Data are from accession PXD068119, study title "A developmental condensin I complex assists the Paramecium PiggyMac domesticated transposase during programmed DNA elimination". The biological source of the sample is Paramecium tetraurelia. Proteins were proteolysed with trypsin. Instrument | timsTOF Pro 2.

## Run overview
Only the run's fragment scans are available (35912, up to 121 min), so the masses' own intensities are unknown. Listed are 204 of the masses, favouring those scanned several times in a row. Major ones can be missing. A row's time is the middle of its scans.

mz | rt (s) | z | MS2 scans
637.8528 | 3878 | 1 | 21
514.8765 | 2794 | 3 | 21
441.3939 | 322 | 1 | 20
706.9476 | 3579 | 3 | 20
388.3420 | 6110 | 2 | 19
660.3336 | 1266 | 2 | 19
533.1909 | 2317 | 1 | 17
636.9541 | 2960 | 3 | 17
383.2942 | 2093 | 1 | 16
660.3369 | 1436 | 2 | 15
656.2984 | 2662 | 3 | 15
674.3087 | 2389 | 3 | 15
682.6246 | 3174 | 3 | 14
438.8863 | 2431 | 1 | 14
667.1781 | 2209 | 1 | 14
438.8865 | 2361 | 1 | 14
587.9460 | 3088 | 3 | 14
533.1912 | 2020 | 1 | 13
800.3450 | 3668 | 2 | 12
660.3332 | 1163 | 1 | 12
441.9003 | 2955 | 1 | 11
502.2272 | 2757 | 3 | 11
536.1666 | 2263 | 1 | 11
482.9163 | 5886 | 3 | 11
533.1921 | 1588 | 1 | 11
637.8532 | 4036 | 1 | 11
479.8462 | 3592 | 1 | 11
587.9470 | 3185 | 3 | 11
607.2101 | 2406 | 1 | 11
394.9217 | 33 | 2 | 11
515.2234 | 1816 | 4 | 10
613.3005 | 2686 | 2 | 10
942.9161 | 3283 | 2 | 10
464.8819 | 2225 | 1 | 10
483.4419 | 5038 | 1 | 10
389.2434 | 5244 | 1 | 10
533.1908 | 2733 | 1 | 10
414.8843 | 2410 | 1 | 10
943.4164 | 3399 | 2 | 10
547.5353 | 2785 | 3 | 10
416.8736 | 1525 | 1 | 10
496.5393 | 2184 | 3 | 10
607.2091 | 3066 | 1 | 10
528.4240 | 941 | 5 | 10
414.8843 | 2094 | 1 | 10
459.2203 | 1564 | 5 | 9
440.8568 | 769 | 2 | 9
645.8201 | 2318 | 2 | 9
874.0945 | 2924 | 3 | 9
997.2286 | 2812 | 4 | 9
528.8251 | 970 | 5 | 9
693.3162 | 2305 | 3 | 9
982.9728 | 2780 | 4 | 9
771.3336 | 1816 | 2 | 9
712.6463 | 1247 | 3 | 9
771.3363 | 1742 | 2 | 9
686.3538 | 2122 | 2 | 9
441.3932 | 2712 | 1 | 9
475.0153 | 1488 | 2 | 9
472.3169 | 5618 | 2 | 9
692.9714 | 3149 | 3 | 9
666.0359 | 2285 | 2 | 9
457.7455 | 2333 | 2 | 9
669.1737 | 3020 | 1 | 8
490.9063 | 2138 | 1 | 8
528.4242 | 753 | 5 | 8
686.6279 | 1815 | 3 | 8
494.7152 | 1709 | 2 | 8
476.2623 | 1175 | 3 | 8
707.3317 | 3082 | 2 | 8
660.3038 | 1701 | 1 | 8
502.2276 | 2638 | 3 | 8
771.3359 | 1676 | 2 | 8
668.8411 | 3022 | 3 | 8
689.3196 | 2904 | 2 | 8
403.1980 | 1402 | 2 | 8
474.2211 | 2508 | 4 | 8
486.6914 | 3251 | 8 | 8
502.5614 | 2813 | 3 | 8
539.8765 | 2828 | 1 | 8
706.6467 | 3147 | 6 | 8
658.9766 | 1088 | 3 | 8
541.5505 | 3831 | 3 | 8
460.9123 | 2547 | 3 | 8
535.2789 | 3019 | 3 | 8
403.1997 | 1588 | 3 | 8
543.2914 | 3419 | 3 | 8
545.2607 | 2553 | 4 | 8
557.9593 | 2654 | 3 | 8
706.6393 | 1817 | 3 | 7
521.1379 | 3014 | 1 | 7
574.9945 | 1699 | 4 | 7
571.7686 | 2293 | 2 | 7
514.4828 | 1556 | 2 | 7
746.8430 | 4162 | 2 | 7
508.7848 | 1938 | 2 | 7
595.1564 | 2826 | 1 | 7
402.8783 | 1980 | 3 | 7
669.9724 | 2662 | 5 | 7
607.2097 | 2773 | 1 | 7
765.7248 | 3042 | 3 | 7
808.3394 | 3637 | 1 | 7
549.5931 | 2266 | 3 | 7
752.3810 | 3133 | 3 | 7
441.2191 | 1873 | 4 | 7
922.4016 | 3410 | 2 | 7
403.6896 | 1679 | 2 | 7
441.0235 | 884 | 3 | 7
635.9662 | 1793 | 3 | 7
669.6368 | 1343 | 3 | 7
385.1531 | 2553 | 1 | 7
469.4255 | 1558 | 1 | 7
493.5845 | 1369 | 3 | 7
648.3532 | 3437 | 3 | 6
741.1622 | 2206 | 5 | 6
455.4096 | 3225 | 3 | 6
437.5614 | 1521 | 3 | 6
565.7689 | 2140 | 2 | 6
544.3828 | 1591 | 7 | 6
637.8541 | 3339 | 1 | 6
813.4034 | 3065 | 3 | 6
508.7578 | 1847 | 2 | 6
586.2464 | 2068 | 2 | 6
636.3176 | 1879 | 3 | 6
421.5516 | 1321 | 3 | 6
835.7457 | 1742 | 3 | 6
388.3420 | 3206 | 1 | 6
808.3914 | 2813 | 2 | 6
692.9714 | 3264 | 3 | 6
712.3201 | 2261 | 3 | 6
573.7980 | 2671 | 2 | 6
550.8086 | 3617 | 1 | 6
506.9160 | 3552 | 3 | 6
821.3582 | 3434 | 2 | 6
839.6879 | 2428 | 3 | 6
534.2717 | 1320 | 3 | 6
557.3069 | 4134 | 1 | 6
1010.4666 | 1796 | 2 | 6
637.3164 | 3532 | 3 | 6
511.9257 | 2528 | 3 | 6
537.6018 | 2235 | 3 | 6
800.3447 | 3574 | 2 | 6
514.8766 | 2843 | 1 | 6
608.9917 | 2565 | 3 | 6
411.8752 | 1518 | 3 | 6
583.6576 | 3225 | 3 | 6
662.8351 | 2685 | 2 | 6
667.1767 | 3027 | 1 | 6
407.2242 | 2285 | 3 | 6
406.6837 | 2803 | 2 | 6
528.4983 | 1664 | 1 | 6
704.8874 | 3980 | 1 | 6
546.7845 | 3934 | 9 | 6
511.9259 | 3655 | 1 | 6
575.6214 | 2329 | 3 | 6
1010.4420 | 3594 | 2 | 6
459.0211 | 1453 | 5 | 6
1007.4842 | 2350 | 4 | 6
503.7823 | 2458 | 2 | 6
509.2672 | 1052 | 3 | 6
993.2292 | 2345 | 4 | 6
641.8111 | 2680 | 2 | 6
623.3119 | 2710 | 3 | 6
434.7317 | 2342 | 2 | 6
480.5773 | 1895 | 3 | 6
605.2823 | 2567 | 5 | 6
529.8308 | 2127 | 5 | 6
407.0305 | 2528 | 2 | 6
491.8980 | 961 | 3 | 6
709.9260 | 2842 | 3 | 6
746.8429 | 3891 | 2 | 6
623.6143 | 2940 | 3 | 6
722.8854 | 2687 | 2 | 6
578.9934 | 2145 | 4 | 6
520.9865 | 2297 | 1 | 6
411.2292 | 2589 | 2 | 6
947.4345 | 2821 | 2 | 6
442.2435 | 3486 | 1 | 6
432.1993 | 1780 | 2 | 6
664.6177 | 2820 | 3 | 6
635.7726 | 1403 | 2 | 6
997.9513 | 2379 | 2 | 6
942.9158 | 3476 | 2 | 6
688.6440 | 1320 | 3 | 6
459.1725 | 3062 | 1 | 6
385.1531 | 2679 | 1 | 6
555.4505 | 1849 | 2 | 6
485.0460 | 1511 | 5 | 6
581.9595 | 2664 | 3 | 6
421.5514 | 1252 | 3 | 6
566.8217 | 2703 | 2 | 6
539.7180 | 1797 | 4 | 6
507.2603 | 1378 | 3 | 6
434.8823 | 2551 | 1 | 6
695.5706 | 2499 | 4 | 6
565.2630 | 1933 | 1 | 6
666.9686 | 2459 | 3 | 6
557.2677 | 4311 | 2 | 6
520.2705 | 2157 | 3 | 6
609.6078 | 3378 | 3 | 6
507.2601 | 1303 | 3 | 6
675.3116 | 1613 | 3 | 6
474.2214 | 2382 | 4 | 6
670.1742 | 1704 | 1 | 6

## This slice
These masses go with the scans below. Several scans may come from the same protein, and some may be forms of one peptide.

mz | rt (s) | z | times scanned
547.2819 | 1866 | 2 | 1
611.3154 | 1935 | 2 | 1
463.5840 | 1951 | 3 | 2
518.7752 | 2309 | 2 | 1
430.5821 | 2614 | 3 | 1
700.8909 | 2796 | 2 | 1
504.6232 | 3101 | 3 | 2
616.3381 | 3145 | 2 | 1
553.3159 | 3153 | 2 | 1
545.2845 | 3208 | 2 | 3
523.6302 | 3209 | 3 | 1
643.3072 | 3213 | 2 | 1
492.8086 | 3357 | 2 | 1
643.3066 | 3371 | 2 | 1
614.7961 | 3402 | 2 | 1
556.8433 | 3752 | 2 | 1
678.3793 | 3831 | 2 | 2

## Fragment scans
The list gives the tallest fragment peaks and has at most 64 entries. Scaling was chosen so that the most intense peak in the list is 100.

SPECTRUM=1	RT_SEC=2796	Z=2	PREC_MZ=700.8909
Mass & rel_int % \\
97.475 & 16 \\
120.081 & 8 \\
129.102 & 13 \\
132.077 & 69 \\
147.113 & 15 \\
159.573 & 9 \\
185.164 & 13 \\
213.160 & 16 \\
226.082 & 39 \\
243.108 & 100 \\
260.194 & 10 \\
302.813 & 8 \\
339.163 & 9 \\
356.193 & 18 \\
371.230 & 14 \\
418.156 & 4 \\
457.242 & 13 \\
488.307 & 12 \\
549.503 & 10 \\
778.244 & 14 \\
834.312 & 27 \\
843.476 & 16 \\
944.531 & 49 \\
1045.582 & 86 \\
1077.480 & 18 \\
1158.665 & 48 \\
Plausible peptides:
1) NQLTTNQIVELK (99%)
Protein: Importin N-terminal domain-containing protein (GSPATT00013368001, A0D4D5)
Marked peaks: y1-H2O (129.10); y1 (147.11); internal-IV-CO (185.16); internal-IV (213.16); b2-NH3 (226.08); b2 (243.11); y2 (260.19); b3-NH3 (339.16); b3 (356.19); y3-H2O (371.23); b4 (457.24); y4 (488.31); y8 (944.53); y9 (1045.58); y10 (1158.67)

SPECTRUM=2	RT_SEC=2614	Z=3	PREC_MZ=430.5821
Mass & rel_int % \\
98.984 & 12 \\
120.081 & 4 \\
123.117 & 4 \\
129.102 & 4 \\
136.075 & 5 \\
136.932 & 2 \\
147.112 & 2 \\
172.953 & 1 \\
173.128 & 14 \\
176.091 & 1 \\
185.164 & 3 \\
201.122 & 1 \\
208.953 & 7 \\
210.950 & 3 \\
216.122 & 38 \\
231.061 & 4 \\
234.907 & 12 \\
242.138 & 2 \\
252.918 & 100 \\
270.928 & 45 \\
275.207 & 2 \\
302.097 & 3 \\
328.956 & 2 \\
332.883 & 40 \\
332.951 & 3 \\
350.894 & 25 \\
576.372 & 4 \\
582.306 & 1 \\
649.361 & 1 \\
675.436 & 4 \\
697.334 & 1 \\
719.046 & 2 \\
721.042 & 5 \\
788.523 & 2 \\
Plausible peptides:
1) SIDDALVSTIKK (90%)
Protein: 60S ribosomal protein L6 (GSPATT00019021001, A0DP72)
Marked peaks: y1-H2O (129.10); y1 (147.11); a2 (173.13); b2 (201.12); y2 (275.21); y5 (576.37); y6 (675.44); y7 (788.52)

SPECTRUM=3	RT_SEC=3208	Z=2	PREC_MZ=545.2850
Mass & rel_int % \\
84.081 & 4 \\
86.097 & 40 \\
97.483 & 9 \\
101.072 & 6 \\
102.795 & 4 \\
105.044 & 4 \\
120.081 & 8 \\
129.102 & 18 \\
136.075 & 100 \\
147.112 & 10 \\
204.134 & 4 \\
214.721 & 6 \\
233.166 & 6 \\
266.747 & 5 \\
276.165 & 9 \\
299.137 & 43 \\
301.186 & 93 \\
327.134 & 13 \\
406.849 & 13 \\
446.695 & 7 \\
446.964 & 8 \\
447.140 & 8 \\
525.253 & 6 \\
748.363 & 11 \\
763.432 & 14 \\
Plausible peptides:
1) YYTFTIPGK (95%)
Protein: Uncharacterized protein (GSPATT00037229001, A0CCC7)
Marked peaks: imm. K-NH3 (84.08); imm. L/I (86.10); imm. F (120.08); y1-H2O (129.10); imm. Y (136.08); y1 (147.11); y2 (204.13); a2 (299.14); y3 (301.19); b2 (327.13); y7 (763.43)

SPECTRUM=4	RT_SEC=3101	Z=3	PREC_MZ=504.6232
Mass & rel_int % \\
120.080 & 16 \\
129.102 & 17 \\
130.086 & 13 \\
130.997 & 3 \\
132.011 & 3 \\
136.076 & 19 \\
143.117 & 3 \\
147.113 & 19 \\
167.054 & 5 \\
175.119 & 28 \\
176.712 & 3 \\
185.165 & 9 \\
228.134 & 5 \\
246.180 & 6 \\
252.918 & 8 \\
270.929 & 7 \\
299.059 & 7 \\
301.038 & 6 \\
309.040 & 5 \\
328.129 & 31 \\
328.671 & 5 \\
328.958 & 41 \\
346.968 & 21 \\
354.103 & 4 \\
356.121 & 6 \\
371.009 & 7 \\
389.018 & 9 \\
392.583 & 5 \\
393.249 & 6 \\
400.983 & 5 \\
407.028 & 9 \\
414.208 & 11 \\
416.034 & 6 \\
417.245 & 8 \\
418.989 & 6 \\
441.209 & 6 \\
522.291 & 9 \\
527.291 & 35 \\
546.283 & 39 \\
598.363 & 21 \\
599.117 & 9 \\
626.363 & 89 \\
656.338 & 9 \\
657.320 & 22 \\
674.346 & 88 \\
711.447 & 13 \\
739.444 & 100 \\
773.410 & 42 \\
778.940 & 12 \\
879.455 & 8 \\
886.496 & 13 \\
Plausible peptides:
1) RQELVLVQELER (99%)
Protein: Uncharacterized protein (GSPATT00025291001, A0EB90)
Marked peaks: y1 (175.12); internal-VQ (228.13); y5-H2O^2 (328.67); b3 (414.21); y3 (417.25); b4 (527.29); y4 (546.28); a5 (598.36); b5 (626.36); y5-H2O (656.34); y5-NH3 (657.32); y5 (674.35); a6 (711.45); b6 (739.44); y6 (773.41); y7 (886.50)

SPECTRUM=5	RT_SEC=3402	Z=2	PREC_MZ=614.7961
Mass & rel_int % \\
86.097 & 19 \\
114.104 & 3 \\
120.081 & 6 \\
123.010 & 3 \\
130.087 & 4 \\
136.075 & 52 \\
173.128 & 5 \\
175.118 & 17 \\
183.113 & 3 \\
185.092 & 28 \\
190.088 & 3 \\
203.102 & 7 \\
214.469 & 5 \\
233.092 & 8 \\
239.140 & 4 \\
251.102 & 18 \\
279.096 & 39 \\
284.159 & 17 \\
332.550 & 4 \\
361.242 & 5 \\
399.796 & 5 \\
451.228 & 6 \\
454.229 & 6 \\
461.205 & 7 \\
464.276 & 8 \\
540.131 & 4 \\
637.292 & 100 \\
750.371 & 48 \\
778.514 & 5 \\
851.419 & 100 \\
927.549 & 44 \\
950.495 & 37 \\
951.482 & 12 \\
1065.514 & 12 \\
Plausible peptides:
1) YDVTLGEFER (99%)
Protein: Chromosome undetermined scaffold_119, whole genome shotgun sequence (GSPATT00012074001, A0BNY3)
Marked peaks: imm. L/I (86.10); imm. F (120.08); imm. Y (136.08); y1 (175.12); a2 (251.10); b2 (279.10); y3 (451.23); b4-H2O (461.21); y5 (637.29); y6 (750.37); y7 (851.42); y8 (950.50); y9 (1065.51)

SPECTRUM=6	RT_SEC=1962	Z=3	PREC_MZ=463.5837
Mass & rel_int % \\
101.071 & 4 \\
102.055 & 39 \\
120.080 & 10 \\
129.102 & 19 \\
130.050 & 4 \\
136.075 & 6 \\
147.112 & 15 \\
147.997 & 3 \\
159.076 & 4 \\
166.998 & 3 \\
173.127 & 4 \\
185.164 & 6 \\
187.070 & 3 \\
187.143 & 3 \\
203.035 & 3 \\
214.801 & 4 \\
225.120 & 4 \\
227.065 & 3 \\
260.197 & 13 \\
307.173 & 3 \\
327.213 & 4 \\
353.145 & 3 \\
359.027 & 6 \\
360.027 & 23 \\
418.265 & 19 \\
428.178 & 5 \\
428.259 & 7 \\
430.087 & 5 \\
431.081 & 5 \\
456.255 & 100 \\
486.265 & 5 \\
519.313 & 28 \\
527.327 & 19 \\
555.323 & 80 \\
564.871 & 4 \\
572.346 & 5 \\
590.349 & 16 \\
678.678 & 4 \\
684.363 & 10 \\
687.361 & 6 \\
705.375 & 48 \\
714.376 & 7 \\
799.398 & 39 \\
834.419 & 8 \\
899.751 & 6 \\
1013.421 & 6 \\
Plausible peptides:
1) (cam)-RLEVEDATGTLK (70%)
Protein: Uncharacterized protein (GSPATT00025291001, A0EB90), if the peptide is right
Marked peaks: imm. E (102.06); y1-H2O (129.10); y1 (147.11); internal-TG (159.08); internal-DA (187.07); y2 (260.20); b2 (327.21); y4 (418.27); a3 (428.26); b3 (456.26); y5 (519.31); a4 (527.33); b4 (555.32); y6 (590.35); b5 (684.36); y7-H2O (687.36); y7 (705.38); b6 (799.40); y8 (834.42)

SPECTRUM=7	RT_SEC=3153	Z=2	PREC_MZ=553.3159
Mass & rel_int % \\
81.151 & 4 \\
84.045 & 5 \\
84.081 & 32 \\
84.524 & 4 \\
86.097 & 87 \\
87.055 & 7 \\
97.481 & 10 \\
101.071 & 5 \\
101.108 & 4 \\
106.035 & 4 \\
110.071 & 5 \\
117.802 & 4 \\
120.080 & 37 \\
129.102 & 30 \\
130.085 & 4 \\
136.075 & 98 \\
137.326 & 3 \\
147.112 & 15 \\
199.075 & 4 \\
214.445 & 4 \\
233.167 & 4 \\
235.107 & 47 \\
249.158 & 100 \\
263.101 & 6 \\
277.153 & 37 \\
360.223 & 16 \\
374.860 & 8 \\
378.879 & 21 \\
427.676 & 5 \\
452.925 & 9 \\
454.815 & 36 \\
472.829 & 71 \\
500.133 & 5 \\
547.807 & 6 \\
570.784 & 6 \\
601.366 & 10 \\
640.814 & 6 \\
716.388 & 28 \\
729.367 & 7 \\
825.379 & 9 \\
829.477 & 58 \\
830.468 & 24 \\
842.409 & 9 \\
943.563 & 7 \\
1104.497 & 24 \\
Plausible peptides:
1) YLIDQINVK (98%)
Protein: PiggyBac transposable element-derived protein domain-containing protein (GSPATT00004877001, A0BIY7)
Marked peaks: imm. Q-NH3 (84.05); imm. K-NH3 (84.08); imm. L/I (86.10); imm. N (87.06); imm. Q (101.07); imm. K (101.11); y1-H2O (129.10); y1-NH3 (130.09); imm. Y (136.08); y1 (147.11); a2 (249.16); b2 (277.15); y3 (360.22); y5 (601.37); y6 (716.39); y7 (829.48)

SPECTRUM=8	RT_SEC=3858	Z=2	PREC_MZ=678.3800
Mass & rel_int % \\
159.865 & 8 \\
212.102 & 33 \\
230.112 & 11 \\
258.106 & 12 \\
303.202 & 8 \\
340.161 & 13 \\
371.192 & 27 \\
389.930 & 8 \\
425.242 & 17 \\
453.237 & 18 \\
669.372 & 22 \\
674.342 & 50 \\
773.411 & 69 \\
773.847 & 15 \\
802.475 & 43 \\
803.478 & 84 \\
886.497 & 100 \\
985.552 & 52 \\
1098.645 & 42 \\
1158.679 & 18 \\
Against scan 4, the neutral mass is about 156.10 Da lighter. The peaks in common include that scan's y5, y6 and y7. Moved by the same mass: that scan's b3 to 258.11 (b2 here), b4 to 371.19 (b3 here).
Plausible peptides:
1) QELVLVQELER (98%)
Protein: Uncharacterized protein (GSPATT00025291001, A0EB90)
Marked peaks: a2 (230.11); b2 (258.11); b3 (371.19); b4-NH3 (453.24); p-H2O^2 (669.37); y5 (674.34); y6 (773.41); y7 (886.50); y8 (985.55); y9 (1098.65)

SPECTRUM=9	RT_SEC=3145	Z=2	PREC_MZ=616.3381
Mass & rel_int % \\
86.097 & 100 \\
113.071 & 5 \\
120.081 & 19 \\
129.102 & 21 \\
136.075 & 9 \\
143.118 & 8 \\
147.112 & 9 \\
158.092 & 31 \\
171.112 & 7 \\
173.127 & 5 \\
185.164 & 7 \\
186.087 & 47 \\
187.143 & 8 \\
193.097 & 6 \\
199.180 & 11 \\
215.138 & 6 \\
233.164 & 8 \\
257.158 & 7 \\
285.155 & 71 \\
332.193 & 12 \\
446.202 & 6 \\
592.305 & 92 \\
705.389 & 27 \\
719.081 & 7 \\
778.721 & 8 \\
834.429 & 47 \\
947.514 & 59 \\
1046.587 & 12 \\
Plausible peptides:
1) NAVLELPYGGAK (99%)
Protein: glutamate dehydrogenase [NAD(P)(+)] (GSPATT00030062001, A0BLL2)
Marked peaks: imm. L/I (86.10); y1-H2O (129.10); imm. Y (136.08); internal-AV-CO (143.12); y1 (147.11); a2 (158.09); internal-AV (171.11); b2 (186.09); a3 (257.16); b3 (285.16); y4 (332.19); internal-PYGGA (446.20); y6 (592.31); y7 (705.39); y8 (834.43); y9 (947.51); y10 (1046.59)

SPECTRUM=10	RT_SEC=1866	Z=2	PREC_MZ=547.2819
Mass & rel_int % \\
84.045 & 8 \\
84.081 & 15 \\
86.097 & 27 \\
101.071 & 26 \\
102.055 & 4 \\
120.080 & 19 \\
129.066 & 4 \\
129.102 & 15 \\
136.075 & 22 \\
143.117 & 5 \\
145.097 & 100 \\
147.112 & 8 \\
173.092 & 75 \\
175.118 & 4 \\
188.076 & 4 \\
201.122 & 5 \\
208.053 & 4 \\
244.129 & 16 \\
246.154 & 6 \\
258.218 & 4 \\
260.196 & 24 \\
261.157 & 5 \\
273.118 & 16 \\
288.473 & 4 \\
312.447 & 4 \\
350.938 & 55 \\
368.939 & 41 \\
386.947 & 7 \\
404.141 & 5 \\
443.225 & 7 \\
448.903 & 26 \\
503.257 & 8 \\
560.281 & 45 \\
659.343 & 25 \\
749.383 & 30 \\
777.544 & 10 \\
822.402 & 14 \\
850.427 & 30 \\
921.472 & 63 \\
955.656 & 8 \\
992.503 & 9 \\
Plausible peptides:
1) TAATTC(cam)LDLK (99%)
Protein: Uncharacterized protein (GSPATT00037229001, A0CCC7)
Marked peaks: imm. K-NH3 (84.08); imm. L/I (86.10); y1-H2O (129.10); a2 (145.10); y1 (147.11); b2 (173.09); b3 (244.13); y2 (260.20); y6 (749.38); y7 (850.43); y8 (921.47); y9 (992.50)

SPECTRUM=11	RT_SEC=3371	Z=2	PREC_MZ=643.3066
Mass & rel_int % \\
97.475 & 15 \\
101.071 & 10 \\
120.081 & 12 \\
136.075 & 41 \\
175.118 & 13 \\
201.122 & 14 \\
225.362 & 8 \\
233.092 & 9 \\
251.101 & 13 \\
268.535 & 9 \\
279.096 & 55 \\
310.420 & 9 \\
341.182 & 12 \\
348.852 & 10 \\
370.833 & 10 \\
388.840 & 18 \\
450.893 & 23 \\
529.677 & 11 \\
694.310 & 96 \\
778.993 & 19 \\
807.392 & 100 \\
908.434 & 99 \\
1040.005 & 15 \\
Plausible peptides:
1) YDVTLGE(cam)FER (40%)
2) YDVTLGEFE(cam)R (35%)
Protein: Chromosome undetermined scaffold_119, whole genome shotgun sequence (GSPATT00012074001, A0BNY3), if the peptide is right
Marked peaks, assuming the first: imm. F (120.08); imm. Y (136.08); y1 (175.12); internal-VT (201.12); a2 (251.10); b2 (279.10); y5 (694.31); y6 (807.39); y7 (908.43)

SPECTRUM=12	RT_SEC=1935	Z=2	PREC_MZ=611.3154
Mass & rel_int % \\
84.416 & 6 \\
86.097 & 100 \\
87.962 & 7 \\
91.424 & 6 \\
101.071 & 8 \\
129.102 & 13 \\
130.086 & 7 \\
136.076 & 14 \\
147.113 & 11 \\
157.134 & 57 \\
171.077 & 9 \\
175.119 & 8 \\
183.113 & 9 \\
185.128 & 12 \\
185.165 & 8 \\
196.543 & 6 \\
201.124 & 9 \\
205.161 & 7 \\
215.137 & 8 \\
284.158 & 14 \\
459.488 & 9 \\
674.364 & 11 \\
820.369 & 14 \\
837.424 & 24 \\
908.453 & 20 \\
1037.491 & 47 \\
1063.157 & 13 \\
Plausible peptides:
1) AIEAYNSLQGR (99%)
Protein: RRM domain-containing protein (GSPATT00037425001, A0CCX3)
Marked peaks: imm. L/I (86.10); imm. Q (101.07); imm. Y (136.08); a2 (157.13); y1 (175.12); internal-SL-H2O (183.11); b2 (185.13); internal-SL (201.12); y6 (674.36); y7 (837.42); y8 (908.45); y9 (1037.49)

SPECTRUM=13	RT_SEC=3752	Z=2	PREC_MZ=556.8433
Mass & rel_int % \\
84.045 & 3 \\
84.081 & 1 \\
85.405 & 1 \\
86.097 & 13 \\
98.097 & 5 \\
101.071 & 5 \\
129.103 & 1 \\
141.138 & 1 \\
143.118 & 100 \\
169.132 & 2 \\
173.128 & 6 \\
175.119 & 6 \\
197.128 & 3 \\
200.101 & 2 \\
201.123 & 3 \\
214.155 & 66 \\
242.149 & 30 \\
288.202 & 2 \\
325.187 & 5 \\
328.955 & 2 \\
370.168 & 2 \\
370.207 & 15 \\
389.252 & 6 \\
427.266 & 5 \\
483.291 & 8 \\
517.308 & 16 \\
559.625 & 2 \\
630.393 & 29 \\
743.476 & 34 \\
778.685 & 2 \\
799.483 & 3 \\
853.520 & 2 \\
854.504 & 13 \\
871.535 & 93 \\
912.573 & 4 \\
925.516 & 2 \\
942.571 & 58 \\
Plausible peptides:
1) (cam)-LAQLLQTLR (80%)
Protein: Uncharacterized protein (GSPATT00025291001, A0EB90), if the peptide is right
Marked peaks: imm. Q-NH3 (84.05); imm. L/I (86.10); imm. Q (101.07); a1 (143.12); y1 (175.12); internal-AQ (200.10); a2 (214.16); b2 (242.15); y2 (288.20); b3 (370.21); y3 (389.25); y7-H2O^2 (427.27); b4 (483.29); y4 (517.31); y5 (630.39); y6 (743.48); y7-H2O (853.52); y7-NH3 (854.50); y7 (871.54); y8 (942.57)

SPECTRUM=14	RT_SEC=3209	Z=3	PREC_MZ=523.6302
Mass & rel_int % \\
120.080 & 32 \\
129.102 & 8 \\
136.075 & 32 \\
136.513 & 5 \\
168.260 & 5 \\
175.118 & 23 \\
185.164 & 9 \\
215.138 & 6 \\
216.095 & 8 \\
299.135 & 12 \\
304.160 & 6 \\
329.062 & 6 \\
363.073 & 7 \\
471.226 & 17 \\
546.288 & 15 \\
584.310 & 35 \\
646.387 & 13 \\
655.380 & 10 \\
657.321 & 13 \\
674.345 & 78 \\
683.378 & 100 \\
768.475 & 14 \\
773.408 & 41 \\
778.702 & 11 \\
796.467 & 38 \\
Plausible peptides:
1) RQE(cam)LVLVQELER (40%)
2) (cam)-RQELVLVQELER (30%)
Protein: Uncharacterized protein (GSPATT00025291001, A0EB90), if the peptide is right
Marked peaks, assuming the first: y1 (175.12); y2 (304.16); b3 (471.23); y4 (546.29); b4 (584.31); a5 (655.38); y5-NH3 (657.32); y5 (674.35); b5 (683.38); y6 (773.41); b6 (796.47)

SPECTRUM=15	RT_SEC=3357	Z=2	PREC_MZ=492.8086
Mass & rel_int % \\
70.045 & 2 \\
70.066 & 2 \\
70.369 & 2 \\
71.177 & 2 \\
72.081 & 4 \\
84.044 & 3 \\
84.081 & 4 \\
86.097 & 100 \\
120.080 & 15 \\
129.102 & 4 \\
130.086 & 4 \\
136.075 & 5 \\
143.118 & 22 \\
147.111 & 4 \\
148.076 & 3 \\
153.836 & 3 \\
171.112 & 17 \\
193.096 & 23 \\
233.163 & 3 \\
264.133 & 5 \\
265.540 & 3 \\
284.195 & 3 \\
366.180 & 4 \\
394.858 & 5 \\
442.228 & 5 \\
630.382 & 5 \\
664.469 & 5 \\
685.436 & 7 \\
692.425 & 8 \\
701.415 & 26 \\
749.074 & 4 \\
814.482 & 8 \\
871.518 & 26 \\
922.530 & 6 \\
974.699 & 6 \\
Plausible peptides:
1) LGLAQELLK (98%)
Protein: PiggyBac transposable element-derived protein domain-containing protein (GSPATT00004877001, A0BIY7)
Marked peaks: imm. E-H2O (84.04); imm. K-NH3 (84.08); imm. L/I (86.10); y1-H2O (129.10); y1-NH3 (130.09); a2 (143.12); y1 (147.11); b2 (171.11); b3 (284.20); internal-LAQE (442.23); y5 (630.38); y6 (701.42); y8 (871.52)

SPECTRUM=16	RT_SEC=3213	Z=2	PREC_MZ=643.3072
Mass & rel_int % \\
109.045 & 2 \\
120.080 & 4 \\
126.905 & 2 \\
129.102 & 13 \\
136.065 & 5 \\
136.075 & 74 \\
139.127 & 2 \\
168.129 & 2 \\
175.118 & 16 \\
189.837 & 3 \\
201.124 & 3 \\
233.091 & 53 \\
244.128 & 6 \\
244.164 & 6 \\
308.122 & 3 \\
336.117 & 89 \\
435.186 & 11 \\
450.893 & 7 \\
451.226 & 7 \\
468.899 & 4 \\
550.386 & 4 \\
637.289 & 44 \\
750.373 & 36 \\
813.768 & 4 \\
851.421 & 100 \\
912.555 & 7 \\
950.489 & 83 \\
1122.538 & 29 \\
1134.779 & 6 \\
Relative to scan 5, this peptide measures about 57.02 Da heavier. Shared peaks include that scan's y1, y3, y5, y6, y7 and y8. Moved by the same mass: that scan's b2 to 336.12, y9 to 1122.54.
Plausible peptides:
1) YD(cam)VTLGEFER (90%)
Protein: Chromosome undetermined scaffold_119, whole genome shotgun sequence (GSPATT00012074001, A0BNY3)
Marked peaks: imm. F (120.08); imm. Y (136.08); y1 (175.12); internal-VT (201.12); a2 (308.12); b2 (336.12); b3 (435.19); y3 (451.23); y5 (637.29); y6 (750.37); y7 (851.42); y8 (950.49); y9 (1122.54)

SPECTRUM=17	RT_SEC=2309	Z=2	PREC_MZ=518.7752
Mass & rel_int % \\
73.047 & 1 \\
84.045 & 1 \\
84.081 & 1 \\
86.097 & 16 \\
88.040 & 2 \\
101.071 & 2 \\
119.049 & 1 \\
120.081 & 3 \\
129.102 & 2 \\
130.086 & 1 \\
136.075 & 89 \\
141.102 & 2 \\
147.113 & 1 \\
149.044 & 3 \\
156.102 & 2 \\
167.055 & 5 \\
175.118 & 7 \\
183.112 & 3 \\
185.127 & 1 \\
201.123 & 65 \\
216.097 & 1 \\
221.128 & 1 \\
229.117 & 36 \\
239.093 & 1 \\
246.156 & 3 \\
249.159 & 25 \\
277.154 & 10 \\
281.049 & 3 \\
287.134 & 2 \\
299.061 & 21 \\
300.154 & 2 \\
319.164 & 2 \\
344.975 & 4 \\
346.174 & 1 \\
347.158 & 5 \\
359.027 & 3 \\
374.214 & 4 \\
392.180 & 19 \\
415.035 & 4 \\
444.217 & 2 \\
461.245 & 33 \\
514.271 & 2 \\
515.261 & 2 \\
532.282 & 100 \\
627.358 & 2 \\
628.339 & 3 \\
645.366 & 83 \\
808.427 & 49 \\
Plausible peptides:
1) DLYLASQAR (99%)
Protein: Uncharacterized protein (GSPATT00025291001, A0EB90)
Marked peaks: imm. Q-NH3 (84.05); imm. L/I (86.10); a1 (88.04); imm. Q (101.07); imm. Y (136.08); y1 (175.12); internal-LA (185.13); a2 (201.12); internal-SQ (216.10); b2 (229.12); y2 (246.16); internal-LY-CO (249.16); internal-LY (277.15); internal-ASQ (287.13); y3 (374.21); b3 (392.18); y4-NH3 (444.22); y4 (461.25); y5-H2O (514.27); y5-NH3 (515.26); y5 (532.28); y6-H2O (627.36); y6-NH3 (628.34); y6 (645.37); y7 (808.43)

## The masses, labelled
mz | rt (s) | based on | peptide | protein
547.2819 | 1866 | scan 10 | TAATTC(cam)LDLK | Uncharacterized protein (A0CCC7)
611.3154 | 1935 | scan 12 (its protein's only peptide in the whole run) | AIEAYNSLQGR | RRM domain-containing protein (A0CCX3) (rests on one peptide)
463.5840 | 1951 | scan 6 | (cam)-RLEVEDATGTLK (uncertain) | Uncharacterized protein (A0EB90), if the peptide is right
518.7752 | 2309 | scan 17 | DLYLASQAR | Uncharacterized protein (A0EB90)
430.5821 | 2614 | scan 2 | SIDDALVSTIKK | 60S ribosomal protein L6 (A0DP72)
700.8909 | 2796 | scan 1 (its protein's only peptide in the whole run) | NQLTTNQIVELK | Importin N-terminal domain-containing protein (A0D4D5) (rests on one peptide)
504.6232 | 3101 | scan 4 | RQELVLVQELER | Uncharacterized protein (A0EB90)
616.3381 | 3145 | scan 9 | NAVLELPYGGAK | glutamate dehydrogenase [NAD(P)(+)] (A0BLL2)
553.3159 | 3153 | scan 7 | YLIDQINVK | PiggyBac transposable element-derived protein domain-containing protein (A0BIY7)
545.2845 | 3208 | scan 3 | YYTFTIPGK | Uncharacterized protein (A0CCC7)
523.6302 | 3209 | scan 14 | RQE(cam)LVLVQELER (only a guess) | Uncharacterized protein (A0EB90), if the peptide is right
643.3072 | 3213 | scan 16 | YD(cam)VTLGEFER | Chromosome undetermined scaffold_119, whole genome shotgun sequence (A0BNY3)
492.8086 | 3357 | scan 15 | LGLAQELLK | PiggyBac transposable element-derived protein domain-containing protein (A0BIY7)
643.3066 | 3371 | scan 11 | YDVTLGE(cam)FER (only a guess) | Chromosome undetermined scaffold_119, whole genome shotgun sequence (A0BNY3), if the peptide is right
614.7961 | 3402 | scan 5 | YDVTLGEFER | Chromosome undetermined scaffold_119, whole genome shotgun sequence (A0BNY3)
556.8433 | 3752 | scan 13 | (cam)-LAQLLQTLR (uncertain) | Uncharacterized protein (A0EB90), if the peptide is right
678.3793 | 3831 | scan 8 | QELVLVQELER | Uncharacterized protein (A0EB90)

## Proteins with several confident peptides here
- Scans 3 and 10: 2 peptides of Uncharacterized protein (GSPATT00037229001, A0CCC7). These scans cover residues 89-98 and 130-138 of its 386 residues.
- Scans 4, 8 and 17: 3 peptides of Uncharacterized protein (GSPATT00025291001, A0EB90). These scans cover residues 259-267 and 329-340 of its 350 residues. Scans 6, 13 and 14 may belong here too.
- Scans 7 and 15: 2 peptides of PiggyBac transposable element-derived protein domain-containing protein (GSPATT00004877001, A0BIY7). These scans cover residues 100-108 and 414-422 of its 578 residues.